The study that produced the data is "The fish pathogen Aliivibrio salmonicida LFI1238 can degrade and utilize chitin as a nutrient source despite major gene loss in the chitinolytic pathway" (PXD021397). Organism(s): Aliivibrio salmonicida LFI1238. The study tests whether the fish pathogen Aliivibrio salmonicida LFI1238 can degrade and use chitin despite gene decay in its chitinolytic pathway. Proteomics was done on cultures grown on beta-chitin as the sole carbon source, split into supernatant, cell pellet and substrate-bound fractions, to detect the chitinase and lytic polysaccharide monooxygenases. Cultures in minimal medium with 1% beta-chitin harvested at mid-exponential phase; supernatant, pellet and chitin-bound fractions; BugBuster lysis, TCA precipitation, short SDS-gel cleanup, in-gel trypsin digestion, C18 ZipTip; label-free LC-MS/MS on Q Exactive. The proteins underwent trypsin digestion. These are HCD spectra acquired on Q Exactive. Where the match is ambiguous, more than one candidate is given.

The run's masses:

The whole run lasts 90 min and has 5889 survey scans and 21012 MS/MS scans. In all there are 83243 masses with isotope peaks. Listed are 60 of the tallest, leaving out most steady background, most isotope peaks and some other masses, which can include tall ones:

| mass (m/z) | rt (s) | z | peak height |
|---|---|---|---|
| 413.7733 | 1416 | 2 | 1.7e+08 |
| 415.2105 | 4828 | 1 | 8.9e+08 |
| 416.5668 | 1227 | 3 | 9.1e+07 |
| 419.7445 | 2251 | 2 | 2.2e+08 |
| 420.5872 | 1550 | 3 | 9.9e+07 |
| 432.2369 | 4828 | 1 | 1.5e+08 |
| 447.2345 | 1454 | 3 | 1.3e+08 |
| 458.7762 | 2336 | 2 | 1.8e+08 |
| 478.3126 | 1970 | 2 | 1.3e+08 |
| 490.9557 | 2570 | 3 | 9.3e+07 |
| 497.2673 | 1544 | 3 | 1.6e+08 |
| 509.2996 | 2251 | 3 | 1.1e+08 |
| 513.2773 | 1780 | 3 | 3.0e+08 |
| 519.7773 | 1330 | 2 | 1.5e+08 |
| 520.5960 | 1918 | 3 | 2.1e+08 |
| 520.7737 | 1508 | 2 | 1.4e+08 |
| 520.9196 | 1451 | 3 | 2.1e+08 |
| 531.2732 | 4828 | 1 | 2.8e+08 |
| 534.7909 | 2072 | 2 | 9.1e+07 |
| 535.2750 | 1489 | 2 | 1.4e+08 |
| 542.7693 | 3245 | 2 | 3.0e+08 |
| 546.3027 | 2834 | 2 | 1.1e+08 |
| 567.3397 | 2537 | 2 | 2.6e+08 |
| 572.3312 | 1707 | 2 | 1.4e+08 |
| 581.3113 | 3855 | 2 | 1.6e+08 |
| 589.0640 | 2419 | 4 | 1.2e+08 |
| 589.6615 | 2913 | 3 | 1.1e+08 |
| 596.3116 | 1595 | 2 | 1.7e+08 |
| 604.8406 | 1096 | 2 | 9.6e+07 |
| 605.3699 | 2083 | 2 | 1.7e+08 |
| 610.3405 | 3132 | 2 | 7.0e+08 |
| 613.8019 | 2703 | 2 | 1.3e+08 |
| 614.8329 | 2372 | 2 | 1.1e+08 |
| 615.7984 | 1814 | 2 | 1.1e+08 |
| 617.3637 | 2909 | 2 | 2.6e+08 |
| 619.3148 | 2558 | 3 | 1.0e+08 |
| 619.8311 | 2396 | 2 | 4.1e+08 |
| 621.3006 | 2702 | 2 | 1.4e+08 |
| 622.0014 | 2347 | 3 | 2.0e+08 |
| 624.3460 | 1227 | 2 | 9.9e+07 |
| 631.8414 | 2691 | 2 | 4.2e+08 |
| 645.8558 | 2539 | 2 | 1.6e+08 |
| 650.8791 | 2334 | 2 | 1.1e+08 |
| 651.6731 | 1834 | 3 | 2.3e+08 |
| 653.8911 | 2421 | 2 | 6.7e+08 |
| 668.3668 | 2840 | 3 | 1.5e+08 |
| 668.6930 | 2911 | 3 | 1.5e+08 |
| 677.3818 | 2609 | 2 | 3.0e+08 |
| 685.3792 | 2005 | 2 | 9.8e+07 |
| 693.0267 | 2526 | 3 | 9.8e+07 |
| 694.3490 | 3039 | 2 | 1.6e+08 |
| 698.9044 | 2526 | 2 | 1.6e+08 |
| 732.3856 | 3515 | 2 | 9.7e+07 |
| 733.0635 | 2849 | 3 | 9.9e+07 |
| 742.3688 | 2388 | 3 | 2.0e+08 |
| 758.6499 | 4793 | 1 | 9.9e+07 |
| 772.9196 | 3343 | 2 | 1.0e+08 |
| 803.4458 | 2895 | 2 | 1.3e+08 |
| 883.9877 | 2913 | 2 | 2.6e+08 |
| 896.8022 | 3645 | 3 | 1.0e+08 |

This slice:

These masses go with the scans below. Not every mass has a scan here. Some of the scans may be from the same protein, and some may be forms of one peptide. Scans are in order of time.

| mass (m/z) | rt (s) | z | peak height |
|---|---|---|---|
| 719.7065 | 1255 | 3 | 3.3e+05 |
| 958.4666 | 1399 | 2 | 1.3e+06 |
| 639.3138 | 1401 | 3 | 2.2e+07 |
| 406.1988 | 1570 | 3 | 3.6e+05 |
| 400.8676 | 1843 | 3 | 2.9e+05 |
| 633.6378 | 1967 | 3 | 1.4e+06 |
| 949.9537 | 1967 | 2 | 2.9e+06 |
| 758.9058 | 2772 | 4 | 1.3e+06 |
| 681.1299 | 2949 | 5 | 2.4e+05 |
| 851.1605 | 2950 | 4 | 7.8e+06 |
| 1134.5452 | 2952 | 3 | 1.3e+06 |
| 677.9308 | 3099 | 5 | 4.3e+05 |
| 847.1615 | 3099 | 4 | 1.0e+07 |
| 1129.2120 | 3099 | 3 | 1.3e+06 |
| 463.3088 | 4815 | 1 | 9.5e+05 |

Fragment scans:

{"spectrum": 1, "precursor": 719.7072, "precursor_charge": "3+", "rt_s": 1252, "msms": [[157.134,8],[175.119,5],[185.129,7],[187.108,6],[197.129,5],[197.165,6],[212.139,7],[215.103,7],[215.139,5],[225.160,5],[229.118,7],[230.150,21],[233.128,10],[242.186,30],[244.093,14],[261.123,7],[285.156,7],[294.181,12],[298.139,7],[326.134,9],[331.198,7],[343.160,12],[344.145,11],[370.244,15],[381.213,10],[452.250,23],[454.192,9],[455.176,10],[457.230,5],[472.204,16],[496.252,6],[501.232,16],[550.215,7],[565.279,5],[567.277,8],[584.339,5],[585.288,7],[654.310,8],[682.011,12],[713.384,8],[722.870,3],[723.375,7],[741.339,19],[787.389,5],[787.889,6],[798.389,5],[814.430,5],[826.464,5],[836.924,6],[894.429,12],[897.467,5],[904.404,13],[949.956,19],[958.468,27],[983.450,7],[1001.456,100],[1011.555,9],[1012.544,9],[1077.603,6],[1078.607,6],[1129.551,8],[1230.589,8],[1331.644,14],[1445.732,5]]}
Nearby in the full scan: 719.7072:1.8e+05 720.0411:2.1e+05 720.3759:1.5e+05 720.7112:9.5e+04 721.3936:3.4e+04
Assigned peaks: y2 = 294.181 | y3 = 381.213 | y4 = 452.250 | y5 = 567.277 | y6 = 654.310 | y7 = 741.339 | y8 = 904.404 | y9 = 1001.456 | y9++ = 501.232 | y10 = 1129.551 | y10++ = 565.279 | y11 = 1230.589 | y12 = 1331.644 | y13++ = 722.870 | y14++ = 787.389 | y15++ = 836.924 | y16++ = 894.429 | y17++ = 958.468 | y18+++ = 682.011 | b2 = 242.186 | b3 = 370.244 | b5 = 584.339 | b6 = 713.384 | b7 = 826.464 | y9-H2O = 983.450 | y17-NH3++ = 949.956 | b2-NH3 = 225.160 | DV-CO internal = 187.108 | IT-H2O internal = 197.129 | TK-H2O internal = 212.139 | DV internal = 215.103 | IT internal = 215.139 | VE internal = 229.118 | TK internal = 230.150 | PY-CO internal = 233.128 | QD internal = 244.093 | PY internal = 261.123 | DVE-H2O internal = 326.134 | TTK internal = 331.198 | QDV internal = 343.160 | DVE internal = 344.145 | DVEI internal = 457.230 | QDVE internal = 472.204 | PYSSD internal = 550.215 | y14++ iso1 = 787.889
Proposed peptide: LKQDVEITTKPYSSDASFK, 99%

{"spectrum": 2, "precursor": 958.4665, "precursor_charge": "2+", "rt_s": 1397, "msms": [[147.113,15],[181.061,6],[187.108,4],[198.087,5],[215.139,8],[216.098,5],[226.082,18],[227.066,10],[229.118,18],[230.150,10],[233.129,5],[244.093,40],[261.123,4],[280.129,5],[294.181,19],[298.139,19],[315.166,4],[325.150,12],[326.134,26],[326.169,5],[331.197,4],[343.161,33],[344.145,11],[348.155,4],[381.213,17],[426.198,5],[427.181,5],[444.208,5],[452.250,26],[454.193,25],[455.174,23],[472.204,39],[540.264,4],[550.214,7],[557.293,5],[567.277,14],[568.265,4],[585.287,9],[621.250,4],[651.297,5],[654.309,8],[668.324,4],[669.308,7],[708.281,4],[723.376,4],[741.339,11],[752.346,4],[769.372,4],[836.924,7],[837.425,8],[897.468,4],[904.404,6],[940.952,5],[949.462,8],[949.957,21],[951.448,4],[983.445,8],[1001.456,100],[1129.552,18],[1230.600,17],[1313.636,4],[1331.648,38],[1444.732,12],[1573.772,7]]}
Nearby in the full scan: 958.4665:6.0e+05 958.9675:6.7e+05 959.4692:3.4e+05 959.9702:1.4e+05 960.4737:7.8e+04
Relative to scan 1, this peptide measures about 241.18 Da lighter. Shared peaks include that scan's y6, y7, y8, y9, y10, y11, y12 and y15++. Moved by the same mass: that scan's b5 to 343.161 (b3 here), b6 to 472.204 (b4 here), b7 to 585.287 (b5 here).
Assigned peaks: y1 = 147.113 | y2 = 294.181 | y3 = 381.213 | y4 = 452.250 | y5 = 567.277 | y6 = 654.309 | y7 = 741.339 | y8 = 904.404 | y9 = 1001.456 | y10 = 1129.552 | y11 = 1230.600 | y12 = 1331.648 | y13 = 1444.732 | y14 = 1573.772 | y15++ = 836.924 | b2 = 244.093 | b3 = 343.161 | b4 = 472.204 | b5 = 585.287 | y9-H2O = 983.445 | y12-H2O = 1313.636 | b2-H2O = 226.082 | b2-NH3 = 227.066 | b3-H2O = 325.150 | b3-NH3 = 326.134 | b4-H2O = 454.193 | b4-NH3 = 455.174 | b5-NH3 = 568.265 | b6-H2O = 668.324 | b6-NH3 = 669.308 | b7-H2O = 769.372 | b8-H2O = 897.468 | a2 = 216.098 | a3 = 315.166 | a4 = 444.208 | a5 = 557.293 | prec-H2O++ = 949.462 | prec-NH3++ = 949.957 | IT internal = 215.139 | VE internal = 229.118 | TK internal = 230.150 | PY-CO internal = 233.129 | PY internal = 261.123 | TTK internal = 331.197 | DVE internal = 344.145 | PYS internal = 348.155 | PYSSD internal = 550.214 | PYSSDA internal = 621.250 | y15++ iso1 = 837.425
Proposed peptide: QDVEITTKPYSSDASFK, 99%

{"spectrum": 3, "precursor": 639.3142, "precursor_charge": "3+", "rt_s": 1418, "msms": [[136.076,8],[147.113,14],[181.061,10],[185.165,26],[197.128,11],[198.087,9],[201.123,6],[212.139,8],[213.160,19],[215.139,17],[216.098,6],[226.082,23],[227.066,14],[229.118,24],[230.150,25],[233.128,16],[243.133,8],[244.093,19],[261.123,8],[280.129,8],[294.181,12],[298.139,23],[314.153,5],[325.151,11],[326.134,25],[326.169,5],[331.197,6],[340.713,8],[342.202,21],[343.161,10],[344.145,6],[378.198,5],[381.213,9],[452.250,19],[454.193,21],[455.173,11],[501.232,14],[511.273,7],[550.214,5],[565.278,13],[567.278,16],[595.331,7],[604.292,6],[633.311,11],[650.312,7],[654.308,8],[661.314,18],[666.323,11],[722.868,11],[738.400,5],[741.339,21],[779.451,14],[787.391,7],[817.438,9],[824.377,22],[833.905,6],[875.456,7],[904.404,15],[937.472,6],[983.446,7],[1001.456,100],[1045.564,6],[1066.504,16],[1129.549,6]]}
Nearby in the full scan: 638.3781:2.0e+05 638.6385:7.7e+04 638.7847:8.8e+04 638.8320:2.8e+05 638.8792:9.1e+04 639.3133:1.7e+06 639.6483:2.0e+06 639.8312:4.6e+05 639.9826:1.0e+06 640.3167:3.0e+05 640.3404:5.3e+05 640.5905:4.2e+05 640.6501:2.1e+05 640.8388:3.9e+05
The same neutral mass as scan 2, at another charge and at about the same time. Shared peaks include scan 2's y3, y4, y5, y6, y7, y8, y9 and y10.
Assigned peaks: y1 = 147.113 | y2 = 294.181 | y3 = 381.213 | y4 = 452.250 | y5 = 567.278 | y6 = 654.308 | y7 = 741.339 | y8 = 904.404 | y9 = 1001.456 | y9++ = 501.232 | y10 = 1129.549 | y10++ = 565.278 | y12++ = 666.323 | y13++ = 722.868 | b2 = 244.093 | b3 = 343.161 | y9-H2O = 983.446 | b2-H2O = 226.082 | b2-NH3 = 227.066 | b3-H2O = 325.151 | b3-NH3 = 326.134 | b4-H2O = 454.193 | b4-NH3 = 455.173 | a2 = 216.098 | prec-H2O+++ = 633.311 | IT-H2O internal = 197.128 | VE-CO internal = 201.123 | TK-H2O internal = 212.139 | IT internal = 215.139 | VE internal = 229.118 | TK internal = 230.150 | PY-CO internal = 233.128 | EI internal = 243.133 | PY internal = 261.123 | TTK internal = 331.197 | VEI internal = 342.202 | DVE internal = 344.145 | PYSSD internal = 550.214 | imm(Y) = 136.076
Proposed peptide: QDVEITTKPYSSDASFK, 99%

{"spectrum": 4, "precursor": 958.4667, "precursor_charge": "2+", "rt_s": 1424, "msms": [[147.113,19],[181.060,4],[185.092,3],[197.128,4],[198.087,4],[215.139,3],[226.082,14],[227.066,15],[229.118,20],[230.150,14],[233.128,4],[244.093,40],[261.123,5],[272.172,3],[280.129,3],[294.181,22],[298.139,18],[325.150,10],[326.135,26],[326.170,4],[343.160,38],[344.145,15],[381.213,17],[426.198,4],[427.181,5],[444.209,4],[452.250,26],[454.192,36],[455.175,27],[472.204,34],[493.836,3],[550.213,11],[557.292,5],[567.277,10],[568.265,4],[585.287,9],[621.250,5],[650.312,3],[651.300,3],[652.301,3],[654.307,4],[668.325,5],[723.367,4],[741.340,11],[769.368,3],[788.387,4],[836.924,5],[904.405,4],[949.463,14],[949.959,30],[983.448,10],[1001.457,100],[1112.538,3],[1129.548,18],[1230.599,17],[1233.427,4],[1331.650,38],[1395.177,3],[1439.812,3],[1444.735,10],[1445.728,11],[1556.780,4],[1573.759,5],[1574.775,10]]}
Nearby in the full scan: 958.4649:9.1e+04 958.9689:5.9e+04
The same precursor as scan 2 and at about the same time. Recurring here: that scan's y8, y9, y10, y11, y12, y13, y14 and y15++.
Assigned peaks: y1 = 147.113 | y2 = 294.181 | y3 = 381.213 | y4 = 452.250 | y5 = 567.277 | y6 = 654.307 | y7 = 741.340 | y8 = 904.405 | y9 = 1001.457 | y10 = 1129.548 | y11 = 1230.599 | y12 = 1331.650 | y13 = 1444.735 | y14 = 1573.759 | y15++ = 836.924 | b2 = 244.093 | b3 = 343.160 | b4 = 472.204 | b5 = 585.287 | y9-H2O = 983.448 | b2-H2O = 226.082 | b2-NH3 = 227.066 | b3-H2O = 325.150 | b3-NH3 = 326.135 | b4-H2O = 454.192 | b4-NH3 = 455.175 | b5-NH3 = 568.265 | b6-H2O = 668.325 | b7-H2O = 769.368 | a4 = 444.209 | a5 = 557.292 | prec-H2O++ = 949.463 | prec-NH3++ = 949.959 | IT-H2O internal = 197.128 | IT internal = 215.139 | VE internal = 229.118 | TK internal = 230.150 | PY-CO internal = 233.128 | PY internal = 261.123 | DVE internal = 344.145 | PYSSD internal = 550.213 | PYSSDA internal = 621.250 | y13 iso1 = 1445.728 | y14 iso1 = 1574.775
Proposed peptide: QDVEITTKPYSSDASFK, 99%

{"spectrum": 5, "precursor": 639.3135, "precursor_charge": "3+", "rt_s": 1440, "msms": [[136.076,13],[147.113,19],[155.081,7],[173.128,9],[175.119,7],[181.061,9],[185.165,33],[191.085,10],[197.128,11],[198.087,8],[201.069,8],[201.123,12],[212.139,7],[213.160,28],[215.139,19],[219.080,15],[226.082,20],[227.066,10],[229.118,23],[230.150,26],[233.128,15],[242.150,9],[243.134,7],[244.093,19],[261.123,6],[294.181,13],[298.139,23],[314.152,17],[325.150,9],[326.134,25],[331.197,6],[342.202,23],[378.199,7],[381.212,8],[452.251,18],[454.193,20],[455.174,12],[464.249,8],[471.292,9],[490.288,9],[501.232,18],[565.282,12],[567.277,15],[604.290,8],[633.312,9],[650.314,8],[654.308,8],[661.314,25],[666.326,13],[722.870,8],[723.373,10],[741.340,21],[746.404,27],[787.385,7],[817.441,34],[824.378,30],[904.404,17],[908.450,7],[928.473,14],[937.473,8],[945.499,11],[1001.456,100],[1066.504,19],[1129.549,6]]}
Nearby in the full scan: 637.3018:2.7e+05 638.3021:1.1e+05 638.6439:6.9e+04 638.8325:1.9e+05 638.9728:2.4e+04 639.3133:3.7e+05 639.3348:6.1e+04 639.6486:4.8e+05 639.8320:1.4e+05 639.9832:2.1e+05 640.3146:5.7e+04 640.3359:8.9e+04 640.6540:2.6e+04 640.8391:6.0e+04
Same neutral mass as scan 4, at another charge and at about the same time. The peaks in common include that scan's y3, y4, y5, y6, y7, y8, y9 and y10.
Assigned peaks: y1 = 147.113 | y2 = 294.181 | y3 = 381.212 | y4 = 452.251 | y5 = 567.277 | y6 = 654.308 | y7 = 741.340 | y8 = 904.404 | y9 = 1001.456 | y9++ = 501.232 | y10 = 1129.549 | y10++ = 565.282 | y12++ = 666.326 | y13++ = 722.870 | b2 = 244.093 | b7 = 787.385 | b2-H2O = 226.082 | b2-NH3 = 227.066 | b3-H2O = 325.150 | b3-NH3 = 326.134 | b4-H2O = 454.193 | b4-NH3 = 455.174 | prec-H2O+++ = 633.312 | IT-H2O internal = 197.128 | VE-CO internal = 201.123 | TK-H2O internal = 212.139 | IT internal = 215.139 | VE internal = 229.118 | TK internal = 230.150 | PY-CO internal = 233.128 | EI internal = 243.134 | PY internal = 261.123 | TTK internal = 331.197 | VEI internal = 342.202 | imm(Y) = 136.076 | y13++ iso1 = 723.373
Proposed peptide: QDVEITTKPYSSDASFK, 99%

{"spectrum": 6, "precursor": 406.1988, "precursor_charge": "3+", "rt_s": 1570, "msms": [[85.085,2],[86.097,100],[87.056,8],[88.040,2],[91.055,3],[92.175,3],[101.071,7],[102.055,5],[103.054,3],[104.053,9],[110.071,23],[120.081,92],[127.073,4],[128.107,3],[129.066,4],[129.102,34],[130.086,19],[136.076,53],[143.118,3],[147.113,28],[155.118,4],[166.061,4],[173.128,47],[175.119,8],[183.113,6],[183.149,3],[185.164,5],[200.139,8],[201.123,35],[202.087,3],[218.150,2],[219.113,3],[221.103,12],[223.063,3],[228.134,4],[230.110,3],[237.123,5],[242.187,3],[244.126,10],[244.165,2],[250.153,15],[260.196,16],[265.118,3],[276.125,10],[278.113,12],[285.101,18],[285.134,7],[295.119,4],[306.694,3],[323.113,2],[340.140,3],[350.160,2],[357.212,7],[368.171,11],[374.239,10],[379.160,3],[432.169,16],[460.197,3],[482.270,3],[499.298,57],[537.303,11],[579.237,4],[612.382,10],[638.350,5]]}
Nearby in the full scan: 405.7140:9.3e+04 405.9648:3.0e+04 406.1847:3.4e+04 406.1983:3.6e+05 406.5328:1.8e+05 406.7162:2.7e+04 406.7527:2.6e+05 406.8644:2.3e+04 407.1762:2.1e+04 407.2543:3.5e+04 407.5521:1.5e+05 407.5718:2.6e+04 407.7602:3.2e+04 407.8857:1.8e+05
Assigned peaks: y1 = 147.113 | y2 = 260.196 | y3 = 374.239 | y4 = 537.303 | y5 = 638.350 | b2 = 285.101 | b3 = 432.169 | b4 = 579.237 | y1-H2O = 129.102 | y1-NH3 = 130.086 | y2-H2O = 242.187 | y3-NH3 = 357.212 | b2-CH4SO = 221.103 | b3-CH4SO = 368.171 | NL-CO internal = 200.139 | NL internal = 228.134 | TY-CO internal = 237.123 | TY internal = 265.118 | YN internal = 278.113 | HF internal = 285.134 | TYN internal = 379.160 | imm(L/I) = 86.097 | imm(N) = 87.056 | imm(M) = 104.053 | imm(H) = 110.071 | imm(F) = 120.081 | imm(Y) = 136.076
Proposed peptide: M(+15.99)HFFTYNLK, 99%

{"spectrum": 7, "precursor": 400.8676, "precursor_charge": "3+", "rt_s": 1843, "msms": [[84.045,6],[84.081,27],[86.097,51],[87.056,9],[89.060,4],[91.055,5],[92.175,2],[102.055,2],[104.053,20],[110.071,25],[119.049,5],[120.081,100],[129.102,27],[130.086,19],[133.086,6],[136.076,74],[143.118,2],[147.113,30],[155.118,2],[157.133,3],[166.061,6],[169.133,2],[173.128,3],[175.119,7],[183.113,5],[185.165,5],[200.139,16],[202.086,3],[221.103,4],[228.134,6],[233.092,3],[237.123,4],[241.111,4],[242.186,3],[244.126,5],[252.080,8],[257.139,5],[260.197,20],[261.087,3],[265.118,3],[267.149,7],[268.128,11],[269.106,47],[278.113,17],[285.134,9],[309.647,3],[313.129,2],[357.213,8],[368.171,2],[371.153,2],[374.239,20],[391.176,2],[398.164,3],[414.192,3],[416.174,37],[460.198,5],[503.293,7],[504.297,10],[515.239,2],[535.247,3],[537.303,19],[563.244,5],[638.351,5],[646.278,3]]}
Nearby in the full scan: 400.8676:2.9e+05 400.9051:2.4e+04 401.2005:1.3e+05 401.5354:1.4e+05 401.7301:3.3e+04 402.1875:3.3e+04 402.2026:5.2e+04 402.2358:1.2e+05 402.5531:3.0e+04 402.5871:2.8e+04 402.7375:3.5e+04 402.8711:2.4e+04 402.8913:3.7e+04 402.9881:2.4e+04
Against scan 6, the neutral mass is about 15.99 Da lighter. The peaks in common include that scan's y1, y2, y3, y4 and y5. Moved by the same mass: that scan's b2 to 269.106, b3 to 416.174, b4 to 563.244.
Assigned peaks: y1 = 147.113 | y2 = 260.197 | y3 = 374.239 | y4 = 537.303 | y5 = 638.351 | b2 = 269.106 | b3 = 416.174 | b4 = 563.244 | y1-H2O = 129.102 | y1-NH3 = 130.086 | y2-H2O = 242.186 | y3-NH3 = 357.213 | b3-H2O = 398.164 | b5-H2O = 646.278 | a2 = 241.111 | a4 = 535.247 | NL-CO internal = 200.139 | NL internal = 228.134 | TY-CO internal = 237.123 | HF-CO internal = 257.139 | TY internal = 265.118 | YN internal = 278.113 | HF internal = 285.134 | imm(K-NH3) = 84.081 | imm(L/I) = 86.097 | imm(N) = 87.056 | imm(M) = 104.053 | imm(H) = 110.071 | imm(F) = 120.081 | imm(Y) = 136.076
Proposed peptide: MHFFTYNLK, 99%

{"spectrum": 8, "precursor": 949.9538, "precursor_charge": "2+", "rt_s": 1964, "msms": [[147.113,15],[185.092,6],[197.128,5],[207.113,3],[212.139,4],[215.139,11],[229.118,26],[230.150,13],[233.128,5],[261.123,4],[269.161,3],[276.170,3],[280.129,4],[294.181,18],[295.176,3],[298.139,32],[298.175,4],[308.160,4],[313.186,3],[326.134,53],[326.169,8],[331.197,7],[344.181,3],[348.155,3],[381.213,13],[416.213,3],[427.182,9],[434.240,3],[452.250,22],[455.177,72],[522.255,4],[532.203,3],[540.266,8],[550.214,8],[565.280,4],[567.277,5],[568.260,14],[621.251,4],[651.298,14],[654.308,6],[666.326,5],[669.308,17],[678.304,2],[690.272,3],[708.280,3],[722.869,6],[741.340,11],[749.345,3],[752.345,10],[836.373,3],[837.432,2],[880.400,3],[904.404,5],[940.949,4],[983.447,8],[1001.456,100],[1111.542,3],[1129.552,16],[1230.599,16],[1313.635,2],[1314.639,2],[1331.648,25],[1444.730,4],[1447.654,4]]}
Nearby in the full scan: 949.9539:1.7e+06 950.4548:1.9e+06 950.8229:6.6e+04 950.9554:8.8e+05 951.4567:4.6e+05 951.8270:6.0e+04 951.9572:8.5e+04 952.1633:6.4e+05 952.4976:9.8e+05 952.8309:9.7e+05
Compared with scan 2, the neutral mass is about 17.03 Da lighter. Shared peaks include scan 2's y6, y7, y8, y9, y10, y11, y12 and y13. Shifted by that mass: that scan's b3 to 326.134, b4 to 455.177, b5 to 568.260.
Assigned peaks: y1 = 147.113 | y2 = 294.181 | y3 = 381.213 | y4 = 452.250 | y5 = 567.277 | y6 = 654.308 | y7 = 741.340 | y8 = 904.404 | y9 = 1001.456 | y10 = 1129.552 | y10++ = 565.280 | y11 = 1230.599 | y12 = 1331.648 | y12++ = 666.326 | y13 = 1444.730 | y13++ = 722.869 | b3 = 326.134 | b4 = 455.177 | b5 = 568.260 | b6 = 669.308 | b13 = 1447.654 | y2-H2O = 276.170 | y4-H2O = 434.240 | y9-H2O = 983.447 | y10-H2O = 1111.542 | y12-H2O = 1313.635 | b6-H2O = 651.298 | b7-H2O = 752.345 | a3 = 298.139 | a4 = 427.182 | a5 = 540.266 | prec-H2O++ = 940.949 | IT-H2O internal = 197.128 | TK-H2O internal = 212.139 | IT internal = 215.139 | VE internal = 229.118 | TK internal = 230.150 | PY-CO internal = 233.128 | PY internal = 261.123 | TTK-H2O internal = 313.186 | EIT-H2O internal = 326.169 | TTK internal = 331.197 | EIT internal = 344.181 | PYS internal = 348.155 | PYSSD internal = 550.214 | PYSSDA internal = 621.251 | y12-H2O iso1 = 1314.639
Proposed peptide: (-17.03)-QDVEITTKPYSSDASFK, 99%

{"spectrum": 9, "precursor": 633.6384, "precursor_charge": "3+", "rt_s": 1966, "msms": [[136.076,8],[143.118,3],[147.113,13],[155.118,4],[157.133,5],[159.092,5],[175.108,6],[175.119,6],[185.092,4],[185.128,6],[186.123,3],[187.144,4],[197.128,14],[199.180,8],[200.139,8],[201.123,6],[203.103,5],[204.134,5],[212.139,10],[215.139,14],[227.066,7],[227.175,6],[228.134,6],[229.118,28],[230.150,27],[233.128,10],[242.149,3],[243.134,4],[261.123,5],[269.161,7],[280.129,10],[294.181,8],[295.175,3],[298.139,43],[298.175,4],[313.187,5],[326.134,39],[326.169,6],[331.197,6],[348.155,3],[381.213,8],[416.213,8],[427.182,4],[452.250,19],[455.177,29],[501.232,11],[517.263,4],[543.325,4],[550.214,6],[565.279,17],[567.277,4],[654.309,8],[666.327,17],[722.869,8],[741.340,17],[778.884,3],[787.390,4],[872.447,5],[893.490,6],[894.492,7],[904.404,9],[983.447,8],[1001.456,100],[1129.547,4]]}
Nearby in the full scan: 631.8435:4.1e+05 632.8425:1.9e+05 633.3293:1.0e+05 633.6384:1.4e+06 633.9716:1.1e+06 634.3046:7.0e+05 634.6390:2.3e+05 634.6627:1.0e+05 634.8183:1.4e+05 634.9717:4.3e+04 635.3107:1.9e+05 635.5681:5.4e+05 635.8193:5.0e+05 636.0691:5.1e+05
The same neutral mass as scan 8, at another charge and at about the same time. Shared peaks include that scan's y6, y7, y8, y9, y10, y10++, y12++ and y13++.
Assigned peaks: y1 = 147.113 | y2 = 294.181 | y3 = 381.213 | y4 = 452.250 | y5 = 567.277 | y6 = 654.309 | y7 = 741.340 | y8 = 904.404 | y9 = 1001.456 | y9++ = 501.232 | y10 = 1129.547 | y10++ = 565.279 | y12++ = 666.327 | y13++ = 722.869 | y14++ = 787.390 | b2 = 227.066 | b3 = 326.134 | b4 = 455.177 | y9-H2O = 983.447 | y14-NH3++ = 778.884 | a3 = 298.139 | a4 = 427.182 | TT-CO internal = 175.108 | TT-H2O internal = 185.092 | IT-CO internal = 187.144 | IT-H2O internal = 197.128 | VE-CO internal = 201.123 | TT internal = 203.103 | TK-H2O internal = 212.139 | IT internal = 215.139 | VE internal = 229.118 | TK internal = 230.150 | PY-CO internal = 233.128 | EI internal = 243.134 | PY internal = 261.123 | TTK-H2O internal = 313.187 | TTK internal = 331.197 | PYS internal = 348.155 | PYSSD internal = 550.214 | imm(Y) = 136.076
Proposed peptide: (-17.03)-QDVEITTKPYSSDASFK, 99%

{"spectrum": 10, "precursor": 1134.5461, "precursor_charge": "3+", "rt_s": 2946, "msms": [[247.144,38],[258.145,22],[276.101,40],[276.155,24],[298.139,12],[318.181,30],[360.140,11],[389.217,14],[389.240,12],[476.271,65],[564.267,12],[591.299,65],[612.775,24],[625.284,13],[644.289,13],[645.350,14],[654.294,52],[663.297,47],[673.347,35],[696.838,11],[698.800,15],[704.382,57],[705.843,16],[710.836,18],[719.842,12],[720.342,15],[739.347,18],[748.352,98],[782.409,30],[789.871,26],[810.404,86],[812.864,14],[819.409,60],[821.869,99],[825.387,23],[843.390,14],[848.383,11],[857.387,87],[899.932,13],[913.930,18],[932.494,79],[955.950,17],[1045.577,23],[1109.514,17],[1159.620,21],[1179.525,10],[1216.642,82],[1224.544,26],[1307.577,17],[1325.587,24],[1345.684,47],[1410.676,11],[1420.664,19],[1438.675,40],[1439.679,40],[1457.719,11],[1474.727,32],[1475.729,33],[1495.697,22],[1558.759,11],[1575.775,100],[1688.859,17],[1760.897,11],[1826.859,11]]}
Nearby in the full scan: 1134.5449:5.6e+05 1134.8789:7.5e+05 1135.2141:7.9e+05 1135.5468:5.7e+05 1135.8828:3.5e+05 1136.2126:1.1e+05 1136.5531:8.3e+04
Assigned peaks: y2 = 276.155 | y3 = 389.240 | y4 = 476.271 | y5 = 591.299 | y6 = 704.382 | y7 = 819.409 | y8 = 932.494 | y9 = 1045.577 | y10 = 1159.620 | y11 = 1216.642 | y12 = 1345.684 | y13 = 1474.727 | y14 = 1575.775 | y15 = 1688.859 | b2 = 247.144 | b3 = 318.181 | b4 = 389.217 | b6 = 673.347 | b7 = 810.404 | b10 = 1109.514 | b11 = 1224.544 | b11++ = 612.775 | b12 = 1325.587 | b12++ = 663.297 | b13 = 1438.675 | b13++ = 719.842 | b14 = 1495.697 | b14++ = 748.352 | b15++ = 821.869 | b16++ = 857.387 | b17 = 1826.859 | b17++ = 913.930 | y2-H2O = 258.145 | y14-NH3 = 1558.759 | b12-H2O = 1307.577 | b12-H2O++ = 654.294 | b13-H2O = 1420.664 | b13-H2O++ = 710.836 | b14-H2O++ = 739.347 | b15-H2O++ = 812.864 | b16-H2O++ = 848.383 | a6 = 645.350 | a7 = 782.409 | a13 = 1410.676 | GM(+15.99)A internal = 276.101 | TEE internal = 360.140 | b13++ iso1 = 720.342 | b13 iso1 = 1439.679 | y13 iso1 = 1475.729
Proposed peptide: FVAAFHHPSDDTIGM(+15.99)AITEEGNILDIDSLEK, 99%

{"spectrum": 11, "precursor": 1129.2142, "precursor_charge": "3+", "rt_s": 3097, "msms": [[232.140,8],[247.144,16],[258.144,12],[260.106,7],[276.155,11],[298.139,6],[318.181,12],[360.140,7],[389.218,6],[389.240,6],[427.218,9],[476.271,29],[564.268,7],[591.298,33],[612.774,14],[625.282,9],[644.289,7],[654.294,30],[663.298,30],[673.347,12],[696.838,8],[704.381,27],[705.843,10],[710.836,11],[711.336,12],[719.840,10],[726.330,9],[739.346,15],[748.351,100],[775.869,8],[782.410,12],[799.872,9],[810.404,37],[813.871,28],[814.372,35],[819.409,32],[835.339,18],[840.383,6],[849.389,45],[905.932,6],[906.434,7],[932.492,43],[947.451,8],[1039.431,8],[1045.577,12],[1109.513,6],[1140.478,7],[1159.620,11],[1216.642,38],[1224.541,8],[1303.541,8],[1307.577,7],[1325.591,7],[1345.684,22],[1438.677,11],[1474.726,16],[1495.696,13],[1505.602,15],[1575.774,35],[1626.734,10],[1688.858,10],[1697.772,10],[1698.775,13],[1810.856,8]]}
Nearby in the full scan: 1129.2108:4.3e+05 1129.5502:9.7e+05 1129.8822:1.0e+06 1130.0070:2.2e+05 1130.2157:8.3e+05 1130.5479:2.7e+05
Compared with scan 10, the neutral mass is about 16.00 Da lighter. Shared peaks include that scan's y8, y9, y10, y11, y12, y13, y14 and y15. Shifted by that mass, divided by the ion's charge: scan 10's b15++ to 813.871, b16++ to 849.389, b17 to 1810.856, b17++ to 905.932.
Assigned peaks: y2 = 276.155 | y3 = 389.240 | y4 = 476.271 | y5 = 591.298 | y6 = 704.381 | y7 = 819.409 | y8 = 932.492 | y9 = 1045.577 | y10 = 1159.620 | y11 = 1216.642 | y12 = 1345.684 | y13 = 1474.726 | y14 = 1575.774 | y15 = 1688.858 | b2 = 247.144 | b3 = 318.181 | b4 = 389.218 | b6 = 673.347 | b7 = 810.404 | b10 = 1109.513 | b11 = 1224.541 | b11++ = 612.774 | b12 = 1325.591 | b12++ = 663.298 | b13 = 1438.677 | b13++ = 719.840 | b14 = 1495.696 | b14++ = 748.351 | b15 = 1626.734 | b15++ = 813.871 | b16 = 1697.772 | b16++ = 849.389 | b17 = 1810.856 | b17++ = 905.932 | y2-H2O = 258.144 | b12-H2O = 1307.577 | b12-H2O++ = 654.294 | b13-H2O++ = 710.836 | b14-H2O++ = 739.346 | b16-H2O++ = 840.383 | b18-H2O++ = 947.451 | a7 = 782.410 | GMA internal = 260.106 | TEE internal = 360.140 | b13-H2O++ iso1 = 711.336 | b15++ iso1 = 814.372 | b17++ iso1 = 906.434 | b16 iso1 = 1698.775
Proposed peptide: FVAAFHHPSDDTIGMAITEEGNILDIDSLEK, 99%
Likely also present: NIPVTEVSDYTGFPEMMDGR [z=2] - y2 = 232.140 | y7 = 835.339 | y9 = 1039.431 | y10 = 1140.478 | y11 = 1303.541 | y13 = 1505.602

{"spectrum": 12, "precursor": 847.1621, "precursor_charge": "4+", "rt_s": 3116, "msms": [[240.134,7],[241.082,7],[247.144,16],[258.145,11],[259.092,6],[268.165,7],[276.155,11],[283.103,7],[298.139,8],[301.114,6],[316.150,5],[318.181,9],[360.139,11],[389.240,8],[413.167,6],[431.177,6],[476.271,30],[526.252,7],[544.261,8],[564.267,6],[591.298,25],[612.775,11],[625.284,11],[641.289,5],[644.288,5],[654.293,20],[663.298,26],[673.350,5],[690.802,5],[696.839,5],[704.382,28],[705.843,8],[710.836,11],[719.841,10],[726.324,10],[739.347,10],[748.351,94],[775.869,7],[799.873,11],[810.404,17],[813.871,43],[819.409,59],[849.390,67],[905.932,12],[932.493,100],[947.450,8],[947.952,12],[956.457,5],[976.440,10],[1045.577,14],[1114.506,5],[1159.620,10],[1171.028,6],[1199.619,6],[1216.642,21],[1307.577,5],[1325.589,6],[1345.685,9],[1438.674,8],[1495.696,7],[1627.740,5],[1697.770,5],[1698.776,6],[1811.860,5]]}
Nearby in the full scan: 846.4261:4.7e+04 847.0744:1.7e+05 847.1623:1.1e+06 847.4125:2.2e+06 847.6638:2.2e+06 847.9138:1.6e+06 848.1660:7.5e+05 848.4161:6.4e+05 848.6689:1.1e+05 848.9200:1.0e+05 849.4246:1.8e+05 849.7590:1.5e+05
The same neutral mass as scan 11, in a different charge state and at about the same time. The peaks in common include scan 11's y5, y6, y7, y8, y9, y10, y11 and y12.
Assigned peaks: y2 = 276.155 | y3 = 389.240 | y4 = 476.271 | y5 = 591.298 | y6 = 704.382 | y7 = 819.409 | y8 = 932.493 | y9 = 1045.577 | y10 = 1159.620 | y11 = 1216.642 | y12 = 1345.685 | b2 = 247.144 | b3 = 318.181 | b6 = 673.350 | b7 = 810.404 | b11++ = 612.775 | b12 = 1325.589 | b12++ = 663.298 | b13 = 1438.674 | b13++ = 719.841 | b14 = 1495.696 | b14++ = 748.351 | b15++ = 813.871 | b16 = 1697.770 | b16++ = 849.390 | b17++ = 905.932 | b18++ = 956.457 | b22++ = 1171.028 | y2-H2O = 258.145 | y11-NH3 = 1199.619 | b12-H2O = 1307.577 | b12-H2O++ = 654.293 | b13-H2O++ = 710.836 | b14-H2O++ = 739.347 | b18-H2O++ = 947.450 | EE-H2O internal = 241.082 | EE internal = 259.092 | EGN-H2O internal = 283.103 | IDS-H2O internal = 298.139 | EGN internal = 301.114 | IDS internal = 316.150 | TEE internal = 360.139 | DIDS internal = 431.177 | b18-H2O++ iso1 = 947.952 | b16 iso1 = 1698.776
Proposed peptide: FVAAFHHPSDDTIGMAITEEGNILDIDSLEK, 99%

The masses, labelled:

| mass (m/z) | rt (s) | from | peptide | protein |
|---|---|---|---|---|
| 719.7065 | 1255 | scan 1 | LKQDVEITTKPYSSDASFK | Extracellular protein (B6EQM9) |
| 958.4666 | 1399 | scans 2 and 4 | QDVEITTKPYSSDASFK | Extracellular protein (B6EQM9) |
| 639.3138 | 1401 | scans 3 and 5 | QDVEITTKPYSSDASFK | Extracellular protein (B6EQM9) |
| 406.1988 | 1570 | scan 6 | M(+15.99)HFFTYNLK | Extracellular protein (B6EQM9) |
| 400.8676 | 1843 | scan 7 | MHFFTYNLK | Extracellular protein (B6EQM9) |
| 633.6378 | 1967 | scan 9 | (-17.03)-QDVEITTKPYSSDASFK | Extracellular protein (B6EQM9) |
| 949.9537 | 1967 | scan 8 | (-17.03)-QDVEITTKPYSSDASFK | Extracellular protein (B6EQM9) |
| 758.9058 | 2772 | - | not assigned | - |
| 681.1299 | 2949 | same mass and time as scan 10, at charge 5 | FVAAFHHPSDDTIGM(+15.99)AITEEGNILDIDSLEK | Extracellular protein (B6EQM9) |
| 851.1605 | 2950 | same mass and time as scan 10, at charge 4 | FVAAFHHPSDDTIGM(+15.99)AITEEGNILDIDSLEK | Extracellular protein (B6EQM9) |
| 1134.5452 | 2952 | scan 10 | FVAAFHHPSDDTIGM(+15.99)AITEEGNILDIDSLEK | Extracellular protein (B6EQM9) |
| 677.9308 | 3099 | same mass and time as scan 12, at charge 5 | FVAAFHHPSDDTIGMAITEEGNILDIDSLEK | Extracellular protein (B6EQM9) |
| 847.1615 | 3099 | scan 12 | FVAAFHHPSDDTIGMAITEEGNILDIDSLEK | Extracellular protein (B6EQM9) |
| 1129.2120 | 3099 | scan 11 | FVAAFHHPSDDTIGMAITEEGNILDIDSLEK | Extracellular protein (B6EQM9) |
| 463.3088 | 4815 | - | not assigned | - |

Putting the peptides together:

- Scans 1, 2, 3, 4, 5, 6, 7, 8, 9, 10, 11 and 12: 4 peptides of Extracellular protein (VSAL_II0252, B6EQM9). These scans cover residues 298-323 and 329-359 of its 434 residues.